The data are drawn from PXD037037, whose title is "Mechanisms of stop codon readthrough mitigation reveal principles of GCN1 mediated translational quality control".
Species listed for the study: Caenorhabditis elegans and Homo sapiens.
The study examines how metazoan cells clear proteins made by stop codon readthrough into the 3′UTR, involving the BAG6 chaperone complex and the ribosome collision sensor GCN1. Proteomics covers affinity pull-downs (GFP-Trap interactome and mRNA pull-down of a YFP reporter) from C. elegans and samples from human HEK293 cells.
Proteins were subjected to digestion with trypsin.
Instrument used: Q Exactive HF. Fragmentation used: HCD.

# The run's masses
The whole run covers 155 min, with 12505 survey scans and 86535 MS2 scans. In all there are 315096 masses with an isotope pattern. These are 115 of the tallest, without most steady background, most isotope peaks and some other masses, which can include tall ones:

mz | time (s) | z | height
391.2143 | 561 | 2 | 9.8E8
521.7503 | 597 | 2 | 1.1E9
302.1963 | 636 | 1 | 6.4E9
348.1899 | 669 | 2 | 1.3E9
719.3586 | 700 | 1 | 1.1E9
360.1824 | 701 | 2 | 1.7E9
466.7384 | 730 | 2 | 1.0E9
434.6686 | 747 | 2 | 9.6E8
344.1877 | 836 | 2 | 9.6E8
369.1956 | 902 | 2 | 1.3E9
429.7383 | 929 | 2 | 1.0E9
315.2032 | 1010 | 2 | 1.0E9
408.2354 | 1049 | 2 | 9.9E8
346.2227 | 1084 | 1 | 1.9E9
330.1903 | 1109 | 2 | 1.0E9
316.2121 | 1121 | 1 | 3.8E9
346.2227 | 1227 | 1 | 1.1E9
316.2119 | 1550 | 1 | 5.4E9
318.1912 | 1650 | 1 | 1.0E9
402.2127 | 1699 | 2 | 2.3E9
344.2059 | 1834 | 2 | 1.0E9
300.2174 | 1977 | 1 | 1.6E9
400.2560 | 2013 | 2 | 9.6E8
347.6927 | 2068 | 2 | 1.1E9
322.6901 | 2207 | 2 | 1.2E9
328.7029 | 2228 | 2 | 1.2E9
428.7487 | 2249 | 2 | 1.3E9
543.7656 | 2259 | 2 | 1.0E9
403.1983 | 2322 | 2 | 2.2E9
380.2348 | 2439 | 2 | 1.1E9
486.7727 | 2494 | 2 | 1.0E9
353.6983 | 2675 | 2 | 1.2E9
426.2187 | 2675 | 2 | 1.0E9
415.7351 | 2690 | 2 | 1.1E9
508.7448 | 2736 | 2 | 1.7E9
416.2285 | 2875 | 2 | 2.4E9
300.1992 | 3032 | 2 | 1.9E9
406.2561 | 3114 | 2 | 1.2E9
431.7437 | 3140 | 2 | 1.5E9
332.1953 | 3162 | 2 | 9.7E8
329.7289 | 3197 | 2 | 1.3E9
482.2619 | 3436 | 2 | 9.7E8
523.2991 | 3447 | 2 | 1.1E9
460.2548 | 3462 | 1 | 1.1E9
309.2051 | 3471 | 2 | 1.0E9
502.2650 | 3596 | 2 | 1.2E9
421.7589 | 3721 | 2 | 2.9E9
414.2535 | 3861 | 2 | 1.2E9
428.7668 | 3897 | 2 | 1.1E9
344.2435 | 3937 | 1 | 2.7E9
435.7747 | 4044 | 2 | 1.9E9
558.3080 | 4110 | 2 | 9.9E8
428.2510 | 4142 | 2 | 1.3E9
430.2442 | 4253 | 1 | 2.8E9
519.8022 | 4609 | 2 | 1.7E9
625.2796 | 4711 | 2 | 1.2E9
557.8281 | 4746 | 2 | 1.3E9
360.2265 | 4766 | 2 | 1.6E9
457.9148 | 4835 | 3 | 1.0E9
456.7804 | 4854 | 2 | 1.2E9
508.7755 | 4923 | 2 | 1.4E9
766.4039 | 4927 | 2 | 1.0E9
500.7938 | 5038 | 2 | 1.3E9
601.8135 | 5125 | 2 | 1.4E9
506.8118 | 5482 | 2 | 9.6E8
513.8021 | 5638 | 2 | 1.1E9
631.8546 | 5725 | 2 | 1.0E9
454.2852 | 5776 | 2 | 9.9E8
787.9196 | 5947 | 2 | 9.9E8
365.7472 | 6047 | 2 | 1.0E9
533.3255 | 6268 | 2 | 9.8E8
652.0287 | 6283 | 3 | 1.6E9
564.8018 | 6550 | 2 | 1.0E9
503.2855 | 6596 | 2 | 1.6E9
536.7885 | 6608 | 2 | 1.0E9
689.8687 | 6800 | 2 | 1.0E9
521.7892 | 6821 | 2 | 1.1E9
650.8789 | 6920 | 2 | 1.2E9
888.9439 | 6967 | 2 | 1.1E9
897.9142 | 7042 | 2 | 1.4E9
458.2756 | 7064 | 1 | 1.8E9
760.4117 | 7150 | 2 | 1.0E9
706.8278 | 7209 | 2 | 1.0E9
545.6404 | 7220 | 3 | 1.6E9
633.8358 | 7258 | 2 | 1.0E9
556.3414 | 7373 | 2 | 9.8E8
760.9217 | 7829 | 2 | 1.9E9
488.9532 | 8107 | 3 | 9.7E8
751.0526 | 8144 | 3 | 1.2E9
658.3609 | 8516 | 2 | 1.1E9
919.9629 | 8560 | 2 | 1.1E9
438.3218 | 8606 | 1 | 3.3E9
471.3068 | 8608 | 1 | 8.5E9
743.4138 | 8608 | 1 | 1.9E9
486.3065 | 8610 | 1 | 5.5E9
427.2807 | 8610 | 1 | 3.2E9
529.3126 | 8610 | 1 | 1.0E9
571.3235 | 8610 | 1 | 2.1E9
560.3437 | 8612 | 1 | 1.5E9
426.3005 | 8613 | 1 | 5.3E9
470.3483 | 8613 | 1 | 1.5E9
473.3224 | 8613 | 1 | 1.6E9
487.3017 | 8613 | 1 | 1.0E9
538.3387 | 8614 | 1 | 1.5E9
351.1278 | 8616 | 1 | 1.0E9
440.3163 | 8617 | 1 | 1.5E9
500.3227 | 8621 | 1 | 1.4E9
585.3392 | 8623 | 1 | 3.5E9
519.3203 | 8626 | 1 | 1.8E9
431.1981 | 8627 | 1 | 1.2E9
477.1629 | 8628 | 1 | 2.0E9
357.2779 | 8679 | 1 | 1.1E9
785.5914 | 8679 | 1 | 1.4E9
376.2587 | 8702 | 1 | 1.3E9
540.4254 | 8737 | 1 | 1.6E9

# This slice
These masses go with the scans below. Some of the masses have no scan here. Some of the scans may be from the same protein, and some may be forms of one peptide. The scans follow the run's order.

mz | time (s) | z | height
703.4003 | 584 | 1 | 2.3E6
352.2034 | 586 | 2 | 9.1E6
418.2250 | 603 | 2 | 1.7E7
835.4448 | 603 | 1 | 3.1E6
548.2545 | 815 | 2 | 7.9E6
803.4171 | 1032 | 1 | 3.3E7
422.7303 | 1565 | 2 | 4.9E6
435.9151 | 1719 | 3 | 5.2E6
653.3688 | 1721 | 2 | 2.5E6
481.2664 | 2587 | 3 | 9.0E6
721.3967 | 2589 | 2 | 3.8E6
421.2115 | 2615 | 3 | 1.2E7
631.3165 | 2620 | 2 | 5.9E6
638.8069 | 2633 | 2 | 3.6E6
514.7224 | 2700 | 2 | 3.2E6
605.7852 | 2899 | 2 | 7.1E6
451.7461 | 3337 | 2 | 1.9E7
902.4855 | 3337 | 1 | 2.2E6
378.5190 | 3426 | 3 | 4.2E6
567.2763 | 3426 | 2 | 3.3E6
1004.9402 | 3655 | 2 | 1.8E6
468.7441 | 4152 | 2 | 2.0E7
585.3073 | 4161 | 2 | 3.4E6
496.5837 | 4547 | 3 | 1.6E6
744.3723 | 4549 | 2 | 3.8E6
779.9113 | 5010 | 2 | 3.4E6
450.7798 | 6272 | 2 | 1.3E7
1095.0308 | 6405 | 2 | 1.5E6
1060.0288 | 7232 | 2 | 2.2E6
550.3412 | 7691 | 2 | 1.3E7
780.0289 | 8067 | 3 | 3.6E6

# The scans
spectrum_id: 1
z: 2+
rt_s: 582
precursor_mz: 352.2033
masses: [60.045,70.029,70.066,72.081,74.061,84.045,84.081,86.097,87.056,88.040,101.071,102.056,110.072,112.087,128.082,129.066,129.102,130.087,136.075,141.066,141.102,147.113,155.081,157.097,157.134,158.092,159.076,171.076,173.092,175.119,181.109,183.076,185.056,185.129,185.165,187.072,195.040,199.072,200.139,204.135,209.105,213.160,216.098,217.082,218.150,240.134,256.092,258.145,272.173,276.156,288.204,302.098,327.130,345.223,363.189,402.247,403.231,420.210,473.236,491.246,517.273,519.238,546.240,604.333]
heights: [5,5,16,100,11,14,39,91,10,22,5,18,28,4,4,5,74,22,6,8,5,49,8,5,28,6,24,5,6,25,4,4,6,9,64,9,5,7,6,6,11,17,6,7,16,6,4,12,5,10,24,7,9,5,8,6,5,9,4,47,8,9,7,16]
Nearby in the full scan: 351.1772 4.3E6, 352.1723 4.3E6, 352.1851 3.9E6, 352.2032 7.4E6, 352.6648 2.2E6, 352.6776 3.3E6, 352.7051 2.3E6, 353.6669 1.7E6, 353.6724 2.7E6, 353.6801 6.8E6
Ion assignments:
m/z 147.113: y(1) +K
m/z 276.156: y(2) +E
m/z 363.189: y(3) +S
m/z 420.210: y(4) +G
m/z 491.246: y(5) +A
m/z 604.333: y(6) +L
m/z 213.160: b(2) +VL
m/z 129.102: y(1)-H2O
m/z 130.087: y(1)-NH3
m/z 258.145: y(2)-H2O
m/z 473.236: y(5)-H2O
m/z 185.165: a(2)
m/z 101.071: int(AG-CO)
m/z 129.066: int(AG)
m/z 157.134: int(LA-CO)
m/z 185.129: int(LA)
m/z 199.072: int(SE-H2O)
m/z 216.098: int(AGS)
m/z 217.082: int(SE)
m/z 60.045: imm(S)
m/z 72.081: imm(V)
m/z 84.045: imm(E-H2O)
m/z 84.081: imm(K-NH3)
m/z 86.097: imm(L/I)
m/z 102.056: imm(E)
Peptide call: VLAGSEK - 98%
Protein: AAA+ ATPase domain-containing protein (ppgn-1, G5EDB6)

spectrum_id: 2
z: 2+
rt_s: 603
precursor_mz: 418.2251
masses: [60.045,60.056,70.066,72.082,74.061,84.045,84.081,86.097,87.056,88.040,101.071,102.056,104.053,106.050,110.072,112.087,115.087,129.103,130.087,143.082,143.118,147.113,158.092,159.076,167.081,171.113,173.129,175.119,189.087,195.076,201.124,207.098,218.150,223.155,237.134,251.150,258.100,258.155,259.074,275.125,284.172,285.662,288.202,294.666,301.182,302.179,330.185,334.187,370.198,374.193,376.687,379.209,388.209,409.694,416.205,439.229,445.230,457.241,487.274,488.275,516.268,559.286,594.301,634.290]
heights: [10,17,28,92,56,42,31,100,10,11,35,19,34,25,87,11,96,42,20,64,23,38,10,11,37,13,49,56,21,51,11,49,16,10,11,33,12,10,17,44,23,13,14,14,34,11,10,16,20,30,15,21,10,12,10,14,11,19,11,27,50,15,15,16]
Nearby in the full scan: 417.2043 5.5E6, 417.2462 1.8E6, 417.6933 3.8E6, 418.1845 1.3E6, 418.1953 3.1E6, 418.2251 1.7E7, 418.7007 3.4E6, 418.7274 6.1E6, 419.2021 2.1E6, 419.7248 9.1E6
Ion assignments:
m/z 106.050: y(1) +S
m/z 207.098: y(2) +T
m/z 457.241: y(4) +HL
m/z 594.301: y(5) +H
m/z 143.082: b(2) +AA
m/z 379.209: b(4) +VH
m/z 516.268: b(5) +H
m/z 88.040: y(1)-H2O
m/z 189.087: y(2)-H2O
m/z 439.229: y(4)-H2O
m/z 115.087: a(2)
m/z 488.275: a(5)
m/z 374.193: int(VHH)
m/z 388.209: int(HHL)
m/z 445.230: int(AVHH)
m/z 60.045: imm(S)
m/z 72.082: imm(V)
m/z 74.061: imm(T)
m/z 86.097: imm(L/I)
m/z 110.072: imm(H)
Peptide call: AAVHHLTS - 99%
Protein: Dihydropteridine reductase (qdpr-1, Q9XVJ3)

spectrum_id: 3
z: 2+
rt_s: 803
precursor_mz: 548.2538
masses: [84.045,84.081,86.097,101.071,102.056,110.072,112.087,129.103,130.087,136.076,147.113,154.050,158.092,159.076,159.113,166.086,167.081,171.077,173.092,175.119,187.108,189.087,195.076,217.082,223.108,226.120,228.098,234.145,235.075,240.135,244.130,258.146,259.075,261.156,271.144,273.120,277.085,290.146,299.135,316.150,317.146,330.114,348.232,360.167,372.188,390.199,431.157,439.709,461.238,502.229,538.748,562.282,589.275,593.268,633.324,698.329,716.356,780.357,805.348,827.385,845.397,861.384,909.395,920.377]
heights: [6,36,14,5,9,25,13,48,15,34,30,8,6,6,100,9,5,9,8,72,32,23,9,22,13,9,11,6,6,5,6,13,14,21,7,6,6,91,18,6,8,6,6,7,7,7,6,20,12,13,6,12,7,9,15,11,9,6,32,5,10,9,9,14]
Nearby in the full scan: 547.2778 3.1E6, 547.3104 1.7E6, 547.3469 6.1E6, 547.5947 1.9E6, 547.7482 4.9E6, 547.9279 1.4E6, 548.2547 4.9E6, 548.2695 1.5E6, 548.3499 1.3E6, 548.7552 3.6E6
Ion assignments:
m/z 147.113: y(1) +K
m/z 261.156: y(2) +N
m/z 390.199: y(3) +E
m/z 461.238: y(4) +A
m/z 562.282: y(5) +T
m/z 633.324: y(6) +A
m/z 780.357: y(7) +M[Oxidation]
m/z 909.395: y(8) +E
m/z 187.108: b(2) +SV
m/z 316.150: b(3) +E
m/z 129.103: y(1)-H2O
m/z 130.087: y(1)-NH3
m/z 244.130: y(2)-NH3
m/z 372.188: y(3)-H2O
m/z 716.356: y(7)-CH4SO
m/z 845.397: y(8)-CH4SO
m/z 159.113: a(2)
m/z 84.045: imm(E-H2O)
m/z 84.081: imm(K-NH3)
m/z 102.056: imm(E)
Peptide call: SVEM[Oxidation]ATAENK - 99%
Protein: Conserved Cysteine/Glycine domain protein (ccg-1, Q9NA39)

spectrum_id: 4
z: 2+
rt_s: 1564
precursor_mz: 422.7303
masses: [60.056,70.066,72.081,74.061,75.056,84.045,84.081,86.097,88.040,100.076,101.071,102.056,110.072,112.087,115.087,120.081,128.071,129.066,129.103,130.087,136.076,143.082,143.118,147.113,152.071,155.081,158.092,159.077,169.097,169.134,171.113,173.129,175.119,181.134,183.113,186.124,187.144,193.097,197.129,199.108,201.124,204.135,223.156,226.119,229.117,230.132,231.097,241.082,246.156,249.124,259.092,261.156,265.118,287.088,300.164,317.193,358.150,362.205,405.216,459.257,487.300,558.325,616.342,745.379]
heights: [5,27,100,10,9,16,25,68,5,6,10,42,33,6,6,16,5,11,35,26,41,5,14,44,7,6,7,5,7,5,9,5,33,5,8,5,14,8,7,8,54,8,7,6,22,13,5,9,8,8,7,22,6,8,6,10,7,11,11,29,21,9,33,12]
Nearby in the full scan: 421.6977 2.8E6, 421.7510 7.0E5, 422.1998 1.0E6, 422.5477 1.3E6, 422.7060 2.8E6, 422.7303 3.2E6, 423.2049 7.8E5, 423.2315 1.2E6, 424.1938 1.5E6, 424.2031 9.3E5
Ion assignments:
m/z 175.119: y(1) +R
m/z 246.156: y(2) +A
m/z 317.193: y(3) +A
m/z 487.300: y(5) +GL
m/z 616.342: y(6) +E
m/z 745.379: y(7) +E
m/z 229.117: b(2) +VE
m/z 158.092: y(1)-NH3
m/z 300.164: y(3)-NH3
m/z 201.124: a(2)
m/z 72.081: imm(V)
m/z 84.045: imm(E-H2O)
m/z 86.097: imm(L/I)
m/z 102.056: imm(E)
m/z 112.087: imm(R-NH3)
Peptide call: VEEGLAAR - 99%
Protein: Septin-type G domain-containing protein (unc-61, Q8I4C9)

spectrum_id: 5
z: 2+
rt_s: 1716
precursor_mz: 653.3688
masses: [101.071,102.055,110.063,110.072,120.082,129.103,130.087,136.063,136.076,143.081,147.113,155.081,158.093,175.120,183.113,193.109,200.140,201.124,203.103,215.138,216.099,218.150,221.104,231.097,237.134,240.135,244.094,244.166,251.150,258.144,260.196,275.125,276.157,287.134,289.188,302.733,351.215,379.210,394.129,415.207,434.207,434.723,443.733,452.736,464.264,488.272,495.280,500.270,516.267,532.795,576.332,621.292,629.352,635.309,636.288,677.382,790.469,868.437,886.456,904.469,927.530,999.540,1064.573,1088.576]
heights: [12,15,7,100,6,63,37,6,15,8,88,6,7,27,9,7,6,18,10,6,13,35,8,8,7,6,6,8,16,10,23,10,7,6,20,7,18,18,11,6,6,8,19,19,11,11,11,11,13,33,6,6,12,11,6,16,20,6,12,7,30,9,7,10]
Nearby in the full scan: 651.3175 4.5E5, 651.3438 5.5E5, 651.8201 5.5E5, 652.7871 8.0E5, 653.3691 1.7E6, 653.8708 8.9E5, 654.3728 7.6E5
Compared with scan 2, the neutral mass is about 470.29 Da heavier. Recurring here: scan 2's b(2), b(4) and b(5). Shifted by that mass: scan 2's y(1) to 576.332 (y(6) here), y(2) to 677.382 (y(7) here), y(4) to 927.530 (y(9) here), y(5) to 1064.573 (y(10) here).
Ion assignments:
m/z 147.113: y(1) +K
m/z 218.150: y(2) +A
m/z 289.188: y(3) +A
m/z 576.332: y(6) +SSL
m/z 677.382: y(7) +T
m/z 790.469: y(8) +L
m/z 927.530: y(9) +H
m/z 464.264: y(9)²⁺
m/z 1064.573: y(10) +H
m/z 532.795: y(10)²⁺
m/z 143.081: b(2) +AA
m/z 379.210: b(4) +VH
m/z 516.267: b(5) +H
m/z 629.352: b(6) +L
m/z 904.469: b(9) +TSS
m/z 452.736: b(9)²⁺
m/z 1088.576: b(11) +LA
m/z 129.103: y(1)-H2O
m/z 130.087: y(1)-NH3
m/z 200.140: y(2)-H2O
m/z 201.124: y(2)-NH3
m/z 886.456: b(9)-H2O
m/z 443.733: b(9)-H2O²⁺
m/z 999.540: b(10)-H2O
m/z 500.270: b(10)-H2O²⁺
m/z 351.215: a(4)
m/z 488.272: a(5)
m/z 215.138: int(LT)
m/z 237.134: int(VH)
m/z 251.150: int(HL)
m/z 275.125: int(HH)
m/z 110.072: imm(H)
Peptide call: AAVHHLTSSLAAK - 99%
Protein: Dihydropteridine reductase (qdpr-1, Q9XVJ3)

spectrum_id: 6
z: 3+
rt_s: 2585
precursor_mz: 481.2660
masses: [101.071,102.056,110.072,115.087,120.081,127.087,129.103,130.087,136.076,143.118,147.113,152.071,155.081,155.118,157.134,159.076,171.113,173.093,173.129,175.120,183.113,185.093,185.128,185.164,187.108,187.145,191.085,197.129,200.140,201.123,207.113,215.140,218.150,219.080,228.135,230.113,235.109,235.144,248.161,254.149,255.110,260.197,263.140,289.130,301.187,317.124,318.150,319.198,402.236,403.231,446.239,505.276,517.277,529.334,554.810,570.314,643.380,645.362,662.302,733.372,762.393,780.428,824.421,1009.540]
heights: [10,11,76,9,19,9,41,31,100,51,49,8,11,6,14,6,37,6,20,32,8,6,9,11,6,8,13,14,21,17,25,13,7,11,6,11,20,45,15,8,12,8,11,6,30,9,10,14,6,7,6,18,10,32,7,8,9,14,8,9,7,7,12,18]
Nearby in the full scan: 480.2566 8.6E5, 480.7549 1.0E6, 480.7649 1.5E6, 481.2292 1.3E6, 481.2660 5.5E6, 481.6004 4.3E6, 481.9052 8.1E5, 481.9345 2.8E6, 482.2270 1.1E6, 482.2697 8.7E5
Ion assignments:
m/z 147.113: y(1) +K
m/z 248.161: y(2) +T
m/z 319.198: y(3) +A
m/z 529.334: y(5) +PI
m/z 1009.540: y(9)
m/z 505.276: y(9)²⁺
m/z 554.810: y(10)²⁺ +V
m/z 171.113: b(2) +VA
m/z 129.103: y(1)-H2O
m/z 130.087: y(1)-NH3
m/z 301.187: y(3)-H2O
m/z 446.239: y(8)-NH3²⁺
m/z 143.118: a(2)
m/z 155.081: int(AT-H2O)
m/z 157.134: int(IA-CO)
m/z 173.093: int(AT)
m/z 173.129: int(VT-CO)
m/z 183.113: int(VT-H2O)
m/z 185.128: int(IA)
m/z 201.123: int(VT)
m/z 207.113: int(AY-CO)
m/z 230.113: int(TQ)
m/z 235.109: int(AY)
m/z 235.144: int(YV-CO)
m/z 263.140: int(YV)
m/z 101.071: imm(Q)
m/z 110.072: imm(H)
m/z 136.076: imm(Y)
Peptide call: VAYVTQNHPIATK - 98%
Protein: Sulfhydryl oxidase (CELE_F47B7.2, H2KZY5)

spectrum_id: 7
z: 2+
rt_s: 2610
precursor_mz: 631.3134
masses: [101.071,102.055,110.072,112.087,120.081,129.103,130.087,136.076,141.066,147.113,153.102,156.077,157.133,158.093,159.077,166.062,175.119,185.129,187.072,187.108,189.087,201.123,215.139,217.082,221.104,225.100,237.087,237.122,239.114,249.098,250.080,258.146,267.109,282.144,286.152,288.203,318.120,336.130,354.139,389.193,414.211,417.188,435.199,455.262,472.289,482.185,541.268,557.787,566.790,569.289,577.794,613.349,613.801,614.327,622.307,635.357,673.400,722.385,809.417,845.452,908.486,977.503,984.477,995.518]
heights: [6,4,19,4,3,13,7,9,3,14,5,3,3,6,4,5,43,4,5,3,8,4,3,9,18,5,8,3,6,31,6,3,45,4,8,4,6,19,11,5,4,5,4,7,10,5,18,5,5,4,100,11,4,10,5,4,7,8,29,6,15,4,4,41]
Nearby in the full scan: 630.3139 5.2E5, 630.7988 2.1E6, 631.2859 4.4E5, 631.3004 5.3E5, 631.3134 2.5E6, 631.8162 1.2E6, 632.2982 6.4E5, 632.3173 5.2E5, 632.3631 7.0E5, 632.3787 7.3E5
Ion assignments:
m/z 175.119: y(1) +R
m/z 288.203: y(2) +L
m/z 472.289: y(4) +PS
m/z 635.357: y(5) +Y
m/z 722.385: y(6) +S
m/z 809.417: y(7) +S
m/z 908.486: y(8) +V
m/z 995.518: y(9) +S
m/z 566.790: y(10)²⁺ +H
m/z 267.109: b(2) +EH
m/z 354.139: b(3) +S
m/z 158.093: y(1)-NH3
m/z 455.262: y(4)-NH3
m/z 977.503: y(9)-H2O
m/z 557.787: y(10)-H2O²⁺
m/z 249.098: b(2)-H2O
m/z 336.130: b(3)-H2O
m/z 435.199: b(4)-H2O
m/z 102.055: a(1)
m/z 239.114: a(2)
m/z 622.307: parent-H2O²⁺
m/z 187.108: int(SV)
m/z 201.123: int(SL)
m/z 225.100: int(HS)
m/z 110.072: imm(H)
m/z 112.087: imm(R-NH3)
m/z 136.076: imm(Y)
Peptide call: EHSVSSYPSLR - 99%
Protein: Sulfhydryl oxidase (CELE_F47B7.2, H2KZY5)

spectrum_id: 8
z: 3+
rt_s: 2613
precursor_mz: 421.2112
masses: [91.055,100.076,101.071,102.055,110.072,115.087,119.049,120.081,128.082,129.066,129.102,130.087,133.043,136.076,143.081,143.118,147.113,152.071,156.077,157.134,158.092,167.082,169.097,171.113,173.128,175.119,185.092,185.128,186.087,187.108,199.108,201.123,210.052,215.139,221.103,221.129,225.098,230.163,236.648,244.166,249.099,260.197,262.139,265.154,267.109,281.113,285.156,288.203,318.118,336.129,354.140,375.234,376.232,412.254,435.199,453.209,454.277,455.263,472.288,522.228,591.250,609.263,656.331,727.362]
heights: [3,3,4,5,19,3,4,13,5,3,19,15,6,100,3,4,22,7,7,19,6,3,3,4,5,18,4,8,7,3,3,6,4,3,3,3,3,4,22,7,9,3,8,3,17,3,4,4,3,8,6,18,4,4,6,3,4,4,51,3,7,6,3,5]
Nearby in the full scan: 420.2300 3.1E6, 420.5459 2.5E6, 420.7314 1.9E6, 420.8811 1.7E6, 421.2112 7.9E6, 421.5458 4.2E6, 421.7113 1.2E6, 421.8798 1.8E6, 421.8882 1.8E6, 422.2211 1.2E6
The same neutral mass as scan 7, at another charge and at about the same time. Shared peaks include scan 7's b(2), b(3), y(1), y(2) and y(4).
Ion assignments:
m/z 175.119: y(1) +R
m/z 288.203: y(2) +L
m/z 375.234: y(3) +S
m/z 472.288: y(4) +P
m/z 236.648: y(4)²⁺
m/z 267.109: b(2) +EH
m/z 354.140: b(3) +S
m/z 453.209: b(4) +V
m/z 158.092: y(1)-NH3
m/z 454.277: y(4)-H2O
m/z 455.263: y(4)-NH3
m/z 249.099: b(2)-H2O
m/z 336.129: b(3)-H2O
m/z 435.199: b(4)-H2O
m/z 522.228: b(5)-H2O
m/z 609.263: b(6)-H2O
m/z 102.055: a(1)
m/z 167.082: int(PS-H2O)
m/z 169.097: int(SV-H2O)
m/z 173.128: int(SL-CO)
m/z 185.092: int(PS)
m/z 187.108: int(SV)
m/z 201.123: int(SL)
m/z 225.098: int(HS)
m/z 110.072: imm(H)
m/z 136.076: imm(Y)
Peptide call: EHSVSSYPSLR - 99%
Protein: Sulfhydryl oxidase (CELE_F47B7.2, H2KZY5)

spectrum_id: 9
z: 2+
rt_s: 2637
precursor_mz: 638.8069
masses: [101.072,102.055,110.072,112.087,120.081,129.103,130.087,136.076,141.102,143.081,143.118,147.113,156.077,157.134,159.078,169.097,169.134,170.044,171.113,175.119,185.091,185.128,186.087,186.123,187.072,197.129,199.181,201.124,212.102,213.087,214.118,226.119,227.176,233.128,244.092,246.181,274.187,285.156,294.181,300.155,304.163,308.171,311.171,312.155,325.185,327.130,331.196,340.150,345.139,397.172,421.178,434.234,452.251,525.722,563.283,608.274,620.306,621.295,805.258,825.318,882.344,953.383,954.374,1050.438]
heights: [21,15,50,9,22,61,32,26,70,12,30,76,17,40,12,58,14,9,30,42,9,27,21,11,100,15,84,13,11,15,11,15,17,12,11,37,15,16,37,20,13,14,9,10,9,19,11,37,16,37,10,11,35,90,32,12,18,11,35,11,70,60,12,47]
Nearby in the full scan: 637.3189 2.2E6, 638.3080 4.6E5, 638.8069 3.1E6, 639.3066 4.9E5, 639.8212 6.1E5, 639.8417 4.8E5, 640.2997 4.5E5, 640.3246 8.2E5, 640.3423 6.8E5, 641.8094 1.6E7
Ion assignments:
m/z 147.113: y(1) +K
m/z 246.181: y(2) +V
m/z 608.274: y(5) +SC[Carbamidomethyl]D
m/z 825.318: y(7) +GC[Carbamidomethyl]
m/z 882.344: y(8) +G
m/z 953.383: y(9) +A
m/z 1050.438: y(10) +P
m/z 525.722: y(10)²⁺
m/z 227.176: b(2) +II
m/z 129.103: y(1)-H2O
m/z 130.087: y(1)-NH3
m/z 199.181: a(2)
m/z 186.087: int(AGG)
m/z 226.119: int(PAG)
Peptide call: IIPAGGC[Carbamidomethyl]SC[Carbamidomethyl]DVK - 99%
Protein: Conserved Cysteine/Glycine domain protein (ccg-1, Q9NA39)

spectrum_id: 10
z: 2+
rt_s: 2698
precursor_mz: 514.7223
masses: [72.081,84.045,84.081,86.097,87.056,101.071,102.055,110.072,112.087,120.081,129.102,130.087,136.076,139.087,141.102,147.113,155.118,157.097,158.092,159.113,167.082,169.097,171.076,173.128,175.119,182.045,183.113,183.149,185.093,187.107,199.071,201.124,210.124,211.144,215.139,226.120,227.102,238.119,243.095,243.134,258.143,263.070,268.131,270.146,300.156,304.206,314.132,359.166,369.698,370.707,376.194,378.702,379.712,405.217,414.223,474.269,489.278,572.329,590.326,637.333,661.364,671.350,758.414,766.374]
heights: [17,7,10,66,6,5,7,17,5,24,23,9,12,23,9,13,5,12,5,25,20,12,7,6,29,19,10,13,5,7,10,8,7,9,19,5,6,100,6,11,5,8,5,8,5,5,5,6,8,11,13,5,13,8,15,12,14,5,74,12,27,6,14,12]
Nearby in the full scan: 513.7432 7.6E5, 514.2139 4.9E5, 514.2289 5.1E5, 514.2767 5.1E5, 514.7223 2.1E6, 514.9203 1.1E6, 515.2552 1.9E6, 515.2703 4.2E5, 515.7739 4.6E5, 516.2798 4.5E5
Ion assignments:
m/z 175.119: y(1) +R
m/z 474.269: y(4) +ALD
m/z 637.333: y(5) +Y
m/z 766.374: y(6) +E
m/z 263.070: b(2) +DM[Oxidation]
m/z 158.092: y(1)-NH3
m/z 199.071: b(2)-CH4SO
m/z 84.045: imm(E-H2O)
m/z 86.097: imm(L/I)
m/z 102.055: imm(E)
m/z 112.087: imm(R-NH3)
m/z 136.076: imm(Y)
Peptide call: DM[Oxidation]EYALDR - 99%
Protein: AAA+ ATPase domain-containing protein (ppgn-1, G5EDB6)

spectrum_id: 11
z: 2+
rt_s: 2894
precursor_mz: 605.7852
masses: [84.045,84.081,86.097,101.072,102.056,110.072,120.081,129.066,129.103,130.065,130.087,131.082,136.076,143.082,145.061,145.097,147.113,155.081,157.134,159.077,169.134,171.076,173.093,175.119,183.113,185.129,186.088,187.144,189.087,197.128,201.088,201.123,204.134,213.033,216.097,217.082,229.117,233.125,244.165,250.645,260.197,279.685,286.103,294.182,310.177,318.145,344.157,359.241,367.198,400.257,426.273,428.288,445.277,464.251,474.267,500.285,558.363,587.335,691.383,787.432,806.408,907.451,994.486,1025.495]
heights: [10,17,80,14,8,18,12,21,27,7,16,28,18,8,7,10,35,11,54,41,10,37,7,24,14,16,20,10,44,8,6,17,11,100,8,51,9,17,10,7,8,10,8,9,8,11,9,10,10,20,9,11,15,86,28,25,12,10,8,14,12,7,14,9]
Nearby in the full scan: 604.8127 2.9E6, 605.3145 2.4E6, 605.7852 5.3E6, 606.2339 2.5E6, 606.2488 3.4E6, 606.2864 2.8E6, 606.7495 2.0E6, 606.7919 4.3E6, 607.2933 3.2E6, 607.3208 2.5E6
Ion assignments:
m/z 147.113: y(1) +K
m/z 310.177: y(2) +Y
m/z 367.198: y(3) +G
m/z 464.251: y(4) +P
m/z 691.383: y(6) +NL
m/z 806.408: y(7) +D
m/z 907.451: y(8) +T
m/z 994.486: y(9) +S
m/z 217.082: b(2) +TD
m/z 129.103: y(1)-H2O
m/z 130.087: y(1)-NH3
m/z 286.103: b(3)-H2O
m/z 189.087: a(2)
m/z 318.145: int(PGY)
m/z 84.081: imm(K-NH3)
m/z 86.097: imm(L/I)
m/z 136.076: imm(Y)
Peptide call: TDSTDNLPGYK - 99%
Protein: Sulfhydryl oxidase (CELE_F47B7.2, H2KZY5)

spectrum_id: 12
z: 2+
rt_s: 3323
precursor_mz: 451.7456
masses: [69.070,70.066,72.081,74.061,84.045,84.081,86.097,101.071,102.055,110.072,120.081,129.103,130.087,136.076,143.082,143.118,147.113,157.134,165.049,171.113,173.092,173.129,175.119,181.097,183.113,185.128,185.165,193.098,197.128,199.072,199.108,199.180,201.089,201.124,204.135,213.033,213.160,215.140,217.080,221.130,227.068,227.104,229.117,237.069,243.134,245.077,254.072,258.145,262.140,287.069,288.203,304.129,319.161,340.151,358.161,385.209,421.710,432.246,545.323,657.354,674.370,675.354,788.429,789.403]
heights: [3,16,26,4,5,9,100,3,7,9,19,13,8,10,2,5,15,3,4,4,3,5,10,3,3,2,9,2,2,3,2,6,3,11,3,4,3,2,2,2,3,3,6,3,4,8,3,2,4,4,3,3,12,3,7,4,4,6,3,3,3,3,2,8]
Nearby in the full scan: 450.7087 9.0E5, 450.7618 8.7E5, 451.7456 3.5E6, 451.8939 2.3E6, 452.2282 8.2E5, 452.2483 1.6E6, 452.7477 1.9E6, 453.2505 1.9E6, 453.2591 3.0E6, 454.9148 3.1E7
Ion assignments:
m/z 147.113: y(1) +K
m/z 262.140: y(2) +D
m/z 319.161: y(3) +G
m/z 432.246: y(4) +I
m/z 674.370: y(6) +EL
m/z 789.403: y(7) +D
m/z 229.117: b(2) +ID
m/z 358.161: b(3) +E
m/z 129.103: y(1)-H2O
m/z 130.087: y(1)-NH3
m/z 340.151: b(3)-H2O
m/z 201.124: a(2)
m/z 143.118: int(IG-CO)
m/z 171.113: int(IG)
m/z 215.140: int(EL-CO)
m/z 227.068: int(DE-H2O)
m/z 243.134: int(EL)
m/z 245.077: int(DE)
m/z 84.045: imm(E-H2O)
m/z 84.081: imm(K-NH3)
m/z 86.097: imm(L/I)
m/z 102.055: imm(E)
Peptide call: IDELIGDK - 99%
Protein: Sulfhydryl oxidase (CELE_F47B7.2, H2KZY5)

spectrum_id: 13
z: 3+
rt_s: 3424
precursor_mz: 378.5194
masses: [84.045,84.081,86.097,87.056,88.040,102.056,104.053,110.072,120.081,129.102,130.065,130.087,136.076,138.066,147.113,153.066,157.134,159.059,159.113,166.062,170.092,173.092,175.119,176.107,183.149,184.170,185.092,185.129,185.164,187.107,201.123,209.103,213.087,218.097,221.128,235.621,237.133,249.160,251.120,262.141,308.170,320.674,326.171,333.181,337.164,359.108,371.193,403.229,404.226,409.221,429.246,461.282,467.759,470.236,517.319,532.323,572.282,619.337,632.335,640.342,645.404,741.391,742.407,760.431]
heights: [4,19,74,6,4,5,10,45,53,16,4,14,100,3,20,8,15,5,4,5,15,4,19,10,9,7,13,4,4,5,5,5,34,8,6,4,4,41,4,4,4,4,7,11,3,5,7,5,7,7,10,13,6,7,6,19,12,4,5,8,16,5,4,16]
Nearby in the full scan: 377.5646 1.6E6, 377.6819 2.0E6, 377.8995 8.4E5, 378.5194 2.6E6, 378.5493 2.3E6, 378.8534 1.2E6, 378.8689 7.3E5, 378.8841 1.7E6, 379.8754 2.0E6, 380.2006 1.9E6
Ion assignments:
m/z 147.113: y(1) +K
m/z 262.141: y(2) +D
m/z 333.181: y(3) +A
m/z 470.236: y(4) +H
m/z 235.621: y(4)²⁺
m/z 640.342: y(6) +GL
m/z 320.674: y(6)²⁺
m/z 741.391: y(7) +T
m/z 371.193: y(7)²⁺
m/z 129.102: y(1)-H2O
m/z 130.087: y(1)-NH3
m/z 87.056: a(1)
m/z 218.097: a(2)
m/z 308.170: int(GLH)
m/z 409.221: int(TGLH)
m/z 84.081: imm(K-NH3)
m/z 86.097: imm(L/I)
m/z 88.040: imm(D)
m/z 104.053: imm(M)
m/z 110.072: imm(H)
m/z 120.081: imm(F)
Peptide call: NMFTGLHADK - 99%
Protein: DUF19 domain-containing protein (CELE_F54E4.3, Q93786)
Probably mixed in: YLPDLATGRK/3 at m/z 378.55, with y(4) 461.282, y(5) 532.323, y(6) 645.404, y(7) 760.431

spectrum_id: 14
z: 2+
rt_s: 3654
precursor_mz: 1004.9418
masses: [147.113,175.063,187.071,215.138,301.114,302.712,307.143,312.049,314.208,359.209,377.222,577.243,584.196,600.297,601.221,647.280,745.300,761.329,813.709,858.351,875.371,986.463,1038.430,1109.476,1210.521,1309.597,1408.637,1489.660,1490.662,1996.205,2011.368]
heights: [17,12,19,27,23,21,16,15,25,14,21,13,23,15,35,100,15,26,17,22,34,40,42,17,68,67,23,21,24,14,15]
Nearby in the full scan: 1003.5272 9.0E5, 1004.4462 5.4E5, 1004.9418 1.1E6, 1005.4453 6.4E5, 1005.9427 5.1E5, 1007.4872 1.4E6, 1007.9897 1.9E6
Ion assignments:
m/z 147.113: y(1) +K
m/z 307.143: y(2) +C[Carbamidomethyl]
m/z 647.280: y(5) +PDQ
m/z 761.329: y(6) +N
m/z 875.371: y(7) +N
m/z 1038.430: y(8) +Y
m/z 1109.476: y(9) +A
m/z 1210.521: y(10) +T
m/z 1309.597: y(11) +V
m/z 1408.637: y(12) +V
m/z 187.071: b(2) +DA
m/z 301.114: b(3) +N
m/z 601.221: b(6) +GNE
m/z 858.351: y(7)-NH3
m/z 584.196: b(6)-NH3
Peptide call: DANGNEVVTAYNNPDQC[Carbamidomethyl]K - 99%
Protein: Conserved Cysteine/Glycine domain protein (ccg-1, Q9NA39)

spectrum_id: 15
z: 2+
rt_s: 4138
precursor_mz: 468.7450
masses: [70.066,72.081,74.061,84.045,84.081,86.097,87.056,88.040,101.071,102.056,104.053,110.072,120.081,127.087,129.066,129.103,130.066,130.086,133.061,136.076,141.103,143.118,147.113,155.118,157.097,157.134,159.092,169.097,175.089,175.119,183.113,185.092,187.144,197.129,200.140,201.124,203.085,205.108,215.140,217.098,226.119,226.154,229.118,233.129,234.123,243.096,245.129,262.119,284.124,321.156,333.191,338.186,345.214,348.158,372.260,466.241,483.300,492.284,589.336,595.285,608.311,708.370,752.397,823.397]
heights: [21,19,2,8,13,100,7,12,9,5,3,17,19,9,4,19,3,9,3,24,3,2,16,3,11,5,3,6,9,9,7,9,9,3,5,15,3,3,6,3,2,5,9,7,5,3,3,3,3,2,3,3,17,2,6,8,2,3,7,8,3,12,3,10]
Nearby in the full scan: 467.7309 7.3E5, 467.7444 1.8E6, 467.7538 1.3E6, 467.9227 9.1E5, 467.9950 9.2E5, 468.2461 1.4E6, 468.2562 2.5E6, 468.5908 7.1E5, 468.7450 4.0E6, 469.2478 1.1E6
Ion assignments:
m/z 147.113: y(1) +K
m/z 345.214: y(3) +PT
m/z 492.284: y(4) +F
m/z 589.336: y(5) +P
m/z 752.397: y(6) +Y
m/z 185.092: b(2) +SP
m/z 348.158: b(3) +Y
m/z 129.103: y(1)-H2O
m/z 130.086: y(1)-NH3
m/z 157.097: a(2)
m/z 70.066: imm(P)
m/z 74.061: imm(T)
m/z 84.081: imm(K-NH3)
m/z 120.081: imm(F)
m/z 136.076: imm(Y)
Peptide call: SPYPFPTK - 90%
Protein: Choline/carnitine acyltransferase domain-containing protein (cpt-6, Q23066)

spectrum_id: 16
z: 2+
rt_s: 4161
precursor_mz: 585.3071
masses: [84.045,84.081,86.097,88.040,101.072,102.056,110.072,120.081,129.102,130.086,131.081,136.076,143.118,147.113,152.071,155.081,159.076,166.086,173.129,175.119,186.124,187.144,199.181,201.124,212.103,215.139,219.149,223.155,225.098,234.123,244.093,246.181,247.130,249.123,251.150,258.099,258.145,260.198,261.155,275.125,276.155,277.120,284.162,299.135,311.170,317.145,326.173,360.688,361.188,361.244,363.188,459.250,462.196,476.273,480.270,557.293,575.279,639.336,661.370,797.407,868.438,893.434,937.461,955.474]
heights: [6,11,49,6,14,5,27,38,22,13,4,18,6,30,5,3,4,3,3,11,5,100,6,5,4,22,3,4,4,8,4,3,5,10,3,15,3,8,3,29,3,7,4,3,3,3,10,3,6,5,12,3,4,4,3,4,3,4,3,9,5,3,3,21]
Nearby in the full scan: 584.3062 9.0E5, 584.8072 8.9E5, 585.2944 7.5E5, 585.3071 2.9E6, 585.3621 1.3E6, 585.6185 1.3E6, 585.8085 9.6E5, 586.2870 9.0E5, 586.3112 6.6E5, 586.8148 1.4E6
Ion assignments:
m/z 147.113: y(1) +K
m/z 276.155: y(2) +E
m/z 363.188: y(3) +S
m/z 476.273: y(4) +L
m/z 639.336: y(5) +Y
m/z 797.407: y(7) +GT
m/z 868.438: y(8) +A
m/z 955.474: y(9) +S
m/z 215.139: b(2) +TL
m/z 129.102: y(1)-H2O
m/z 130.086: y(1)-NH3
m/z 258.145: y(2)-H2O
m/z 459.250: y(4)-NH3
m/z 937.461: y(9)-H2O
m/z 284.162: b(3)-H2O
m/z 187.144: a(2)
m/z 131.081: int(SA-CO)
m/z 159.076: int(SA)
m/z 173.129: int(LS-CO)
m/z 201.124: int(LS)
m/z 317.145: int(SAGT)
m/z 84.045: imm(E-H2O)
m/z 84.081: imm(K-NH3)
m/z 86.097: imm(L/I)
m/z 102.056: imm(E)
m/z 136.076: imm(Y)
Peptide call: TLSAGTYLSEK - 99%
Protein: DUF19 domain-containing protein (CELE_F54E4.3, Q93786)

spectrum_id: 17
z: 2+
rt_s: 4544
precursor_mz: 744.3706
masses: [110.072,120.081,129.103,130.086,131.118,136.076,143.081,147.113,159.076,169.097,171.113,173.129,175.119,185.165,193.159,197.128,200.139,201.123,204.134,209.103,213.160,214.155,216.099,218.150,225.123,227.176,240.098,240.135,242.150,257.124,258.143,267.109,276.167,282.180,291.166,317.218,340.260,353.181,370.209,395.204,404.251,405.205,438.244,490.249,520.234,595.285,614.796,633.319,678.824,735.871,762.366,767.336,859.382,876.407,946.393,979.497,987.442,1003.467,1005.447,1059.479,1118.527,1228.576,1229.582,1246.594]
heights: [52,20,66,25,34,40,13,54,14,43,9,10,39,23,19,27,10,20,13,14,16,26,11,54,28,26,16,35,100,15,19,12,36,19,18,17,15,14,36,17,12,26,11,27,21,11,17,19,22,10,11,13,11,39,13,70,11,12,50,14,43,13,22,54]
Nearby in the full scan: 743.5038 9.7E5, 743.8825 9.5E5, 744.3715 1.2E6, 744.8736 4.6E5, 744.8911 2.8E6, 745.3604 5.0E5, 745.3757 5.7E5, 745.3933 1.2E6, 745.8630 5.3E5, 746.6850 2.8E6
Ion assignments:
m/z 175.119: y(1) +R
m/z 276.167: y(2) +T
m/z 405.205: y(3) +E
m/z 520.234: y(4) +D
m/z 633.319: y(5) +L
m/z 762.366: y(6) +E
m/z 876.407: y(7) +N
m/z 1005.447: y(8) +E
m/z 1118.527: y(9) +L
m/z 1246.594: y(10) +Q
m/z 242.150: b(2) +IQ
m/z 370.209: b(3) +Q
m/z 859.382: y(7)-NH3
m/z 987.442: y(8)-H2O
m/z 1228.576: y(10)-H2O
m/z 1229.582: y(10)-NH3
m/z 614.796: y(10)-H2O²⁺
m/z 678.824: y(11)-H2O²⁺
m/z 225.123: b(2)-NH3
m/z 353.181: b(3)-NH3
m/z 214.155: a(2)
Peptide call: IQQLENELDETR - 99%
Protein: Non-centrosomal microtubule array protein 1 (noca-1, G5EEK3)

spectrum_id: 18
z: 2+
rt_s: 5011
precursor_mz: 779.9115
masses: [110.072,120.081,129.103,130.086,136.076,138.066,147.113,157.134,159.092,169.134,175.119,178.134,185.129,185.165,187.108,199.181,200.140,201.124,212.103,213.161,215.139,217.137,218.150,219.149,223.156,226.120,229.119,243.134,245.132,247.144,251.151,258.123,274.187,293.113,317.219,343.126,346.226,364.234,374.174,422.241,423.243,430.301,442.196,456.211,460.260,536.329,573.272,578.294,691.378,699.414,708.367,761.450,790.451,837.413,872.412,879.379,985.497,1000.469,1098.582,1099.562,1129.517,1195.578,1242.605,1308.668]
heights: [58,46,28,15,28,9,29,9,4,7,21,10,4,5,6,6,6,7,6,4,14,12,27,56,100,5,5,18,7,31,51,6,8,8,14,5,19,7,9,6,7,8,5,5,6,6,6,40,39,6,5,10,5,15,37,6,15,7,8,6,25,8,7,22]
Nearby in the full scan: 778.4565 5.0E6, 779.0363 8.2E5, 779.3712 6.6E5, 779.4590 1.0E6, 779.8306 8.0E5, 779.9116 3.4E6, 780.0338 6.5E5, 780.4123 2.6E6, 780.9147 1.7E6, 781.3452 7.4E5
Ion assignments:
m/z 147.113: y(1) +K
m/z 218.150: y(2) +A
m/z 317.219: y(3) +V
m/z 430.301: y(4) +I
m/z 1195.578: y(10)
m/z 1308.668: y(11) +L
m/z 251.151: b(2) +HI
m/z 364.234: b(3) +L
m/z 708.367: b(6) +SEQ
m/z 837.413: b(7) +E
m/z 1000.469: b(8) +Y
m/z 1129.517: b(9) +E
m/z 1242.605: b(10) +I
m/z 129.103: y(1)-H2O
m/z 130.086: y(1)-NH3
m/z 200.140: y(2)-H2O
m/z 201.124: y(2)-NH3
m/z 346.226: b(3)-H2O
m/z 223.156: a(2)
m/z 185.165: int(IV-CO)
m/z 213.161: int(IV)
m/z 215.139: int(EI-CO)
m/z 243.134: int(EI)
m/z 293.113: int(EY)
m/z 110.072: imm(H)
m/z 136.076: imm(Y)
Peptide call: HILSEQEYEIVAK - 99%
Protein: Choline/carnitine acyltransferase domain-containing protein (cpt-6, Q23066)

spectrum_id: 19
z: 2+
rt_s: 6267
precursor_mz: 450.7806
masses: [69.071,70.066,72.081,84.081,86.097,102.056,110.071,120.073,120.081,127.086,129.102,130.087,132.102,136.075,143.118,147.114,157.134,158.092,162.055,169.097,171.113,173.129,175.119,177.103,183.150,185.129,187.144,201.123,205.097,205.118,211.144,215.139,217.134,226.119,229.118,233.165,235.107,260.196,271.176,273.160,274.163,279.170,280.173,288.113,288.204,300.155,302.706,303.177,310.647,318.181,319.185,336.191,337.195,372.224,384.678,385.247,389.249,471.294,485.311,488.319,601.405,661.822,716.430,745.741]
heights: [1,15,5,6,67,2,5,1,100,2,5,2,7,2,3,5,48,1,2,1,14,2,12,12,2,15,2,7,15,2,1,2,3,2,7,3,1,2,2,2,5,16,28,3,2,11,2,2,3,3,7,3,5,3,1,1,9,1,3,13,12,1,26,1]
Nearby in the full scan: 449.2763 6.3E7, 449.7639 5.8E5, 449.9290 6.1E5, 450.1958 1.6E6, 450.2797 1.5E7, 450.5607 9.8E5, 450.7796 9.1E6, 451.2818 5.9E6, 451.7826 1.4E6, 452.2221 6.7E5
Ion assignments:
m/z 175.119: y(1) +R
m/z 288.204: y(2) +L
m/z 389.249: y(3) +T
m/z 488.319: y(4) +V
m/z 601.405: y(5) +L
m/z 716.430: y(6) +D
m/z 185.129: b(2) +AL
m/z 300.155: b(3) +D
m/z 158.092: y(1)-NH3
m/z 271.176: y(2)-NH3
m/z 372.224: y(3)-NH3
m/z 471.294: y(4)-NH3
m/z 157.134: a(2)
m/z 173.129: int(VT-CO)
m/z 187.144: int(TL-CO)
m/z 201.123: int(VT)
m/z 215.139: int(TL)
m/z 229.118: int(LD)
m/z 72.081: imm(V)
m/z 86.097: imm(L/I)
Peptide call: ALDLVTLR - 99%
Protein: Septin-type G domain-containing protein (unc-61, Q8I4C9)

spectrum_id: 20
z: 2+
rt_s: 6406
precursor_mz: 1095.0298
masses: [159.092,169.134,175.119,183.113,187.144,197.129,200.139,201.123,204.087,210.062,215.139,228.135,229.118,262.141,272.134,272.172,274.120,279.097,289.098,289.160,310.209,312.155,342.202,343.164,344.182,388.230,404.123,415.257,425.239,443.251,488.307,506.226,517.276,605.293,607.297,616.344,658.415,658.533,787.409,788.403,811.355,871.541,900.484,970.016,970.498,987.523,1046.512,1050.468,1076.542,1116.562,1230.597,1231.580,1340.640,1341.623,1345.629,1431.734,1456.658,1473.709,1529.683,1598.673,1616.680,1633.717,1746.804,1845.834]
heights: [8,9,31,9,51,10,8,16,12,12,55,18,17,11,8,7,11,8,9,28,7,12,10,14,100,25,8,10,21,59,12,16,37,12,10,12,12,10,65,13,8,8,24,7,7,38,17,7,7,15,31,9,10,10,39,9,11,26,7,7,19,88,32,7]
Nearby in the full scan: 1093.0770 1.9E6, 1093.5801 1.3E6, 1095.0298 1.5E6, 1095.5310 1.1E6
Ion assignments:
m/z 175.119: y(1) +R
m/z 289.160: y(2) +N
m/z 388.230: y(3) +V
m/z 517.276: y(4) +E
m/z 616.344: y(5) +V
m/z 787.409: y(7) +GN
m/z 900.484: y(8) +I
m/z 987.523: y(9) +S
m/z 1116.562: y(10) +E
m/z 1230.597: y(11) +N
m/z 1345.629: y(12) +D
m/z 1473.709: y(13) +Q
m/z 1633.717: y(14) +C[Carbamidomethyl]
m/z 1746.804: y(15) +I
m/z 215.139: b(2) +TI
m/z 344.182: b(3) +E
m/z 443.251: b(4) +V
m/z 272.134: y(2)-NH3
m/z 970.498: y(9)-NH3
m/z 607.297: y(11)-NH3²⁺
m/z 1456.658: y(13)-NH3
m/z 1616.680: y(14)-NH3
m/z 197.129: b(2)-H2O
m/z 425.239: b(4)-H2O
m/z 187.144: a(2)
m/z 415.257: a(4)
m/z 183.113: int(SI-H2O)
m/z 201.123: int(SI)
m/z 229.118: int(EV)
m/z 274.120: int(IC[Carbamidomethyl])
m/z 289.098: int(C[Carbamidomethyl]Q)
m/z 342.202: int(IEV)
m/z 343.164: int(NVE)
m/z 404.123: int(C[Carbamidomethyl]QD)
Peptide call: TIEVIC[Carbamidomethyl]QDNESIGNVEVNR - 99%
Protein: Microtubule End Binding Protein (ebp-1, Q9GRZ1)

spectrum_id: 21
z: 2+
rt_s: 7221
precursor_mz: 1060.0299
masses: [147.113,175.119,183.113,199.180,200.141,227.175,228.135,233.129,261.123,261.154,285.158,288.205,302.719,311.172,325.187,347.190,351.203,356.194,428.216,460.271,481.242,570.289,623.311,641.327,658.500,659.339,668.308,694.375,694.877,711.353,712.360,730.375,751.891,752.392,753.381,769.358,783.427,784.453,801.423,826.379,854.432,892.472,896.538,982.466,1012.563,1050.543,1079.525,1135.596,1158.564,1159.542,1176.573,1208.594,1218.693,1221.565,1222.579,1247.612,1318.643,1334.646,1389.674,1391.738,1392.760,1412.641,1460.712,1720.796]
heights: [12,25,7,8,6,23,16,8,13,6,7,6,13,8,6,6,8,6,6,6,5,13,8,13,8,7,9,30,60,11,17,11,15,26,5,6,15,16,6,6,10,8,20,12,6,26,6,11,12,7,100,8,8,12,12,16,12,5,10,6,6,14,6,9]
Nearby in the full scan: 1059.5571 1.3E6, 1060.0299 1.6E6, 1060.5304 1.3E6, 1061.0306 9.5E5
Ion assignments:
m/z 147.113: y(1) +K
m/z 261.154: y(2) +N
m/z 711.353: y(6)
m/z 826.379: y(7) +D
m/z 982.466: y(9) +GV
m/z 1079.525: y(10) +P
m/z 1176.573: y(11) +P
m/z 1247.612: y(12) +A
m/z 1318.643: y(13) +A
m/z 1389.674: y(14) +A
m/z 1460.712: y(15) +A
m/z 659.339: b(8)
m/z 730.375: b(9) +A
m/z 801.423: b(10) +A
m/z 1158.564: y(11)-H2O
m/z 1159.542: y(11)-NH3
m/z 428.216: b(5)-H2O
m/z 570.289: b(7)-H2O
m/z 641.327: b(8)-H2O
m/z 712.360: b(9)-H2O
m/z 854.432: b(11)-H2O
m/z 285.158: int(AAAA)
m/z 311.172: int(AAAP)
m/z 351.203: int(PPGV)
Peptide call: SASTVAAAAAAAPPGVDMATFNK - 99%
Protein: Microtubule End Binding Protein (ebp-1, Q9GRZ1)

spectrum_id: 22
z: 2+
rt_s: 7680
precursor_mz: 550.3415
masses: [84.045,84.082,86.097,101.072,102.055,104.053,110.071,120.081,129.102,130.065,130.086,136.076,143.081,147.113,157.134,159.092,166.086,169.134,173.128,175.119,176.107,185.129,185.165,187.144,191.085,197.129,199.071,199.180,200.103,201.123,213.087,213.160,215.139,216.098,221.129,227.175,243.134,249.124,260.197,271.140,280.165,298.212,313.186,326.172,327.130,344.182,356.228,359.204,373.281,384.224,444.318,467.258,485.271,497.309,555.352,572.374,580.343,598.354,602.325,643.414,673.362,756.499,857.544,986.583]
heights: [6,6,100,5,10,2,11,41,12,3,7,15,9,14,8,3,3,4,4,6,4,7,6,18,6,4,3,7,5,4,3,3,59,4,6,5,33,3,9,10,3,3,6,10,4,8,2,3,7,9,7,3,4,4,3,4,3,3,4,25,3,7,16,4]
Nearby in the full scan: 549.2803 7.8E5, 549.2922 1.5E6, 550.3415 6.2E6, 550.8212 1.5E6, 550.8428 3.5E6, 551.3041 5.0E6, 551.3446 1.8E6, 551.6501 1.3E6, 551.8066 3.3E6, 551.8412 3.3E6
Ion assignments:
m/z 147.113: y(1) +K
m/z 260.197: y(2) +L
m/z 373.281: y(3) +L
m/z 444.318: y(4) +A
m/z 572.374: y(5) +Q
m/z 643.414: y(6) +A
m/z 756.499: y(7) +I
m/z 857.544: y(8) +T
m/z 986.583: y(9) +E
m/z 243.134: b(2) +LE
m/z 344.182: b(3) +T
m/z 129.102: y(1)-H2O
m/z 130.086: y(1)-NH3
m/z 555.352: y(5)-NH3
m/z 326.172: b(3)-H2O
m/z 215.139: a(2)
m/z 157.134: int(IA-CO)
m/z 185.129: int(IA)
m/z 199.180: int(LL-CO)
m/z 200.103: int(AQ)
m/z 227.175: int(LL)
m/z 271.140: int(AQA)
m/z 298.212: int(ALL)
m/z 313.186: int(IAQ)
m/z 384.224: int(IAQA)
m/z 84.045: imm(E-H2O)
m/z 84.082: imm(K-NH3)
m/z 86.097: imm(L/I)
m/z 101.072: imm(Q)
m/z 102.055: imm(E)
Peptide call: LETIAQALLK - 99%
Protein: AAA+ ATPase domain-containing protein (ppgn-1, G5EDB6)

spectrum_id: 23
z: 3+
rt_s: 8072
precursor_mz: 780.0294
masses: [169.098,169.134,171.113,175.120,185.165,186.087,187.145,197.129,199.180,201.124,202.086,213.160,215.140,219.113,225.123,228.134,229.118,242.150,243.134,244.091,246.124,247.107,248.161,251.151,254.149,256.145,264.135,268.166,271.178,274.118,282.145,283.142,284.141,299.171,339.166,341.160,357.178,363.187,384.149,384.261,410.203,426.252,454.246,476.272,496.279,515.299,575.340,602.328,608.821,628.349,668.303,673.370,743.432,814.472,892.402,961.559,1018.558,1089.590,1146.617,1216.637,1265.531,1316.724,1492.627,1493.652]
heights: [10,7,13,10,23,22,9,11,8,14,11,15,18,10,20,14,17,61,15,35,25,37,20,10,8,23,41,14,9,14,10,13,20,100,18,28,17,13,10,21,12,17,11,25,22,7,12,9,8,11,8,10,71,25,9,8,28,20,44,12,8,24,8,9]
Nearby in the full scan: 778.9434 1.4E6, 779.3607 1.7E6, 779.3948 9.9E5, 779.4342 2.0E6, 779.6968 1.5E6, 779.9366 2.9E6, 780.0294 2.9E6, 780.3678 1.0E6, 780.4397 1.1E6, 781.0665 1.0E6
Ion assignments:
m/z 197.129: y(3)²⁺ +FVK
m/z 668.303: y(5) +C[Carbamidomethyl]D
m/z 892.402: y(7) +SH
m/z 1492.627: y(12)
m/z 246.124: y(4)-NH3²⁺
m/z 274.118: b(2)-H2O
m/z 264.135: a(2)
Peptide call: QYPWGIVEVENESHC[Carbamidomethyl]DFVK isolated at M+2 - 40%
Protein: Septin-type G domain-containing protein (unc-61, Q8I4C9), if the peptide is right

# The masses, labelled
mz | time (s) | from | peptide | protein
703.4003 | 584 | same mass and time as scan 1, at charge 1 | VLAGSEK | ppgn-1
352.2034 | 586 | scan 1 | VLAGSEK | ppgn-1
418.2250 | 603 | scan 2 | AAVHHLTS | qdpr-1
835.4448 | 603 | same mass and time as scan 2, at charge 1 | AAVHHLTS | qdpr-1
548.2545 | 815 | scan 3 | SVEM[Oxidation]ATAENK | ccg-1
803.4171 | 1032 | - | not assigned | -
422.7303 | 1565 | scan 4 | VEEGLAAR | unc-61
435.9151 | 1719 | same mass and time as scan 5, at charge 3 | AAVHHLTSSLAAK | qdpr-1
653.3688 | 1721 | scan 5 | AAVHHLTSSLAAK | qdpr-1
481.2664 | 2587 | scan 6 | VAYVTQNHPIATK | Sulfhydryl oxidase (H2KZY5)
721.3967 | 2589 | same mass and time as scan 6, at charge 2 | VAYVTQNHPIATK | Sulfhydryl oxidase (H2KZY5)
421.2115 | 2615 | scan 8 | EHSVSSYPSLR | Sulfhydryl oxidase (H2KZY5)
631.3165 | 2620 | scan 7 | EHSVSSYPSLR | Sulfhydryl oxidase (H2KZY5)
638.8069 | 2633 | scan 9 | IIPAGGC[Carbamidomethyl]SC[Carbamidomethyl]DVK | ccg-1
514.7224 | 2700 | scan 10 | DM[Oxidation]EYALDR | ppgn-1
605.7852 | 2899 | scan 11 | TDSTDNLPGYK | Sulfhydryl oxidase (H2KZY5)
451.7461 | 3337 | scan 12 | IDELIGDK | Sulfhydryl oxidase (H2KZY5)
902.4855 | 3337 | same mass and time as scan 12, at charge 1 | IDELIGDK | Sulfhydryl oxidase (H2KZY5)
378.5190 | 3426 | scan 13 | NMFTGLHADK | DUF19 domain-containing protein (Q93786)
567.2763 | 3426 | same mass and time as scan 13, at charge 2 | NMFTGLHADK | DUF19 domain-containing protein (Q93786)
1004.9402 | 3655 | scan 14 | DANGNEVVTAYNNPDQC[Carbamidomethyl]K | ccg-1
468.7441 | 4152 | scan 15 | SPYPFPTK | cpt-6
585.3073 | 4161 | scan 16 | TLSAGTYLSEK | DUF19 domain-containing protein (Q93786)
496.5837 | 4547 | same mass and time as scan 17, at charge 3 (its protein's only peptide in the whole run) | IQQLENELDETR | noca-1 (rests on one peptide)
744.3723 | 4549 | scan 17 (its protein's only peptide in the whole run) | IQQLENELDETR | noca-1 (rests on one peptide)
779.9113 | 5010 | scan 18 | HILSEQEYEIVAK | cpt-6
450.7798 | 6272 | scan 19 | ALDLVTLR | unc-61
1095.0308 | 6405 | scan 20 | TIEVIC[Carbamidomethyl]QDNESIGNVEVNR | ebp-1
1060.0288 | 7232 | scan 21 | SASTVAAAAAAAPPGVDMATFNK | ebp-1
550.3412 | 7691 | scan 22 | LETIAQALLK | ppgn-1
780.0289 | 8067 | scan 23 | QYPWGIVEVENESHC[Carbamidomethyl]DFVK isolated at M+2 (only a guess) | unc-61, if the peptide is right

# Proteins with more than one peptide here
- Scans 1, 10 and 22: 3 peptides of AAA+ ATPase domain-containing protein (ppgn-1, G5EDB6). These scans cover residues 525-539 and 702-711 of its 747 residues.
- Scans 2 and 5: 2 peptides of Dihydropteridine reductase (qdpr-1, Q9XVJ3). These scans cover residues 148-160 of its 236 residues.
- Scans 3, 9 and 14: 3 peptides of Conserved Cysteine/Glycine domain protein (ccg-1, Q9NA39). These scans cover residues 37-48, 68-77 and 168-185 of its 294 residues.
- Scans 4 and 19: 2 peptides of Septin-type G domain-containing protein (unc-61, Q8I4C9). These scans cover residues 290-297 and 484-491 of its 530 residues. Scan 23 may belong here too.
- Scans 6, 7, 8, 11 and 12: 4 peptides of Sulfhydryl oxidase (CELE_F47B7.2, H2KZY5). These scans cover residues 120-130, 227-239, 276-283 and 551-561 of its 678 residues.
- Scans 13 and 16: 2 peptides of DUF19 domain-containing protein (CELE_F54E4.3, Q93786). These scans cover residues 144-154 and 197-206 of its 272 residues.
- Scans 15 and 18: 2 peptides of Choline/carnitine acyltransferase domain-containing protein (cpt-6, Q23066). These scans cover residues 11-18 and 169-181 of its 746 residues.
- Scans 20 and 21: 2 peptides of Microtubule End Binding Protein (ebp-1, Q9GRZ1). These scans cover residues 213-235 and 270-288 of its 316 residues.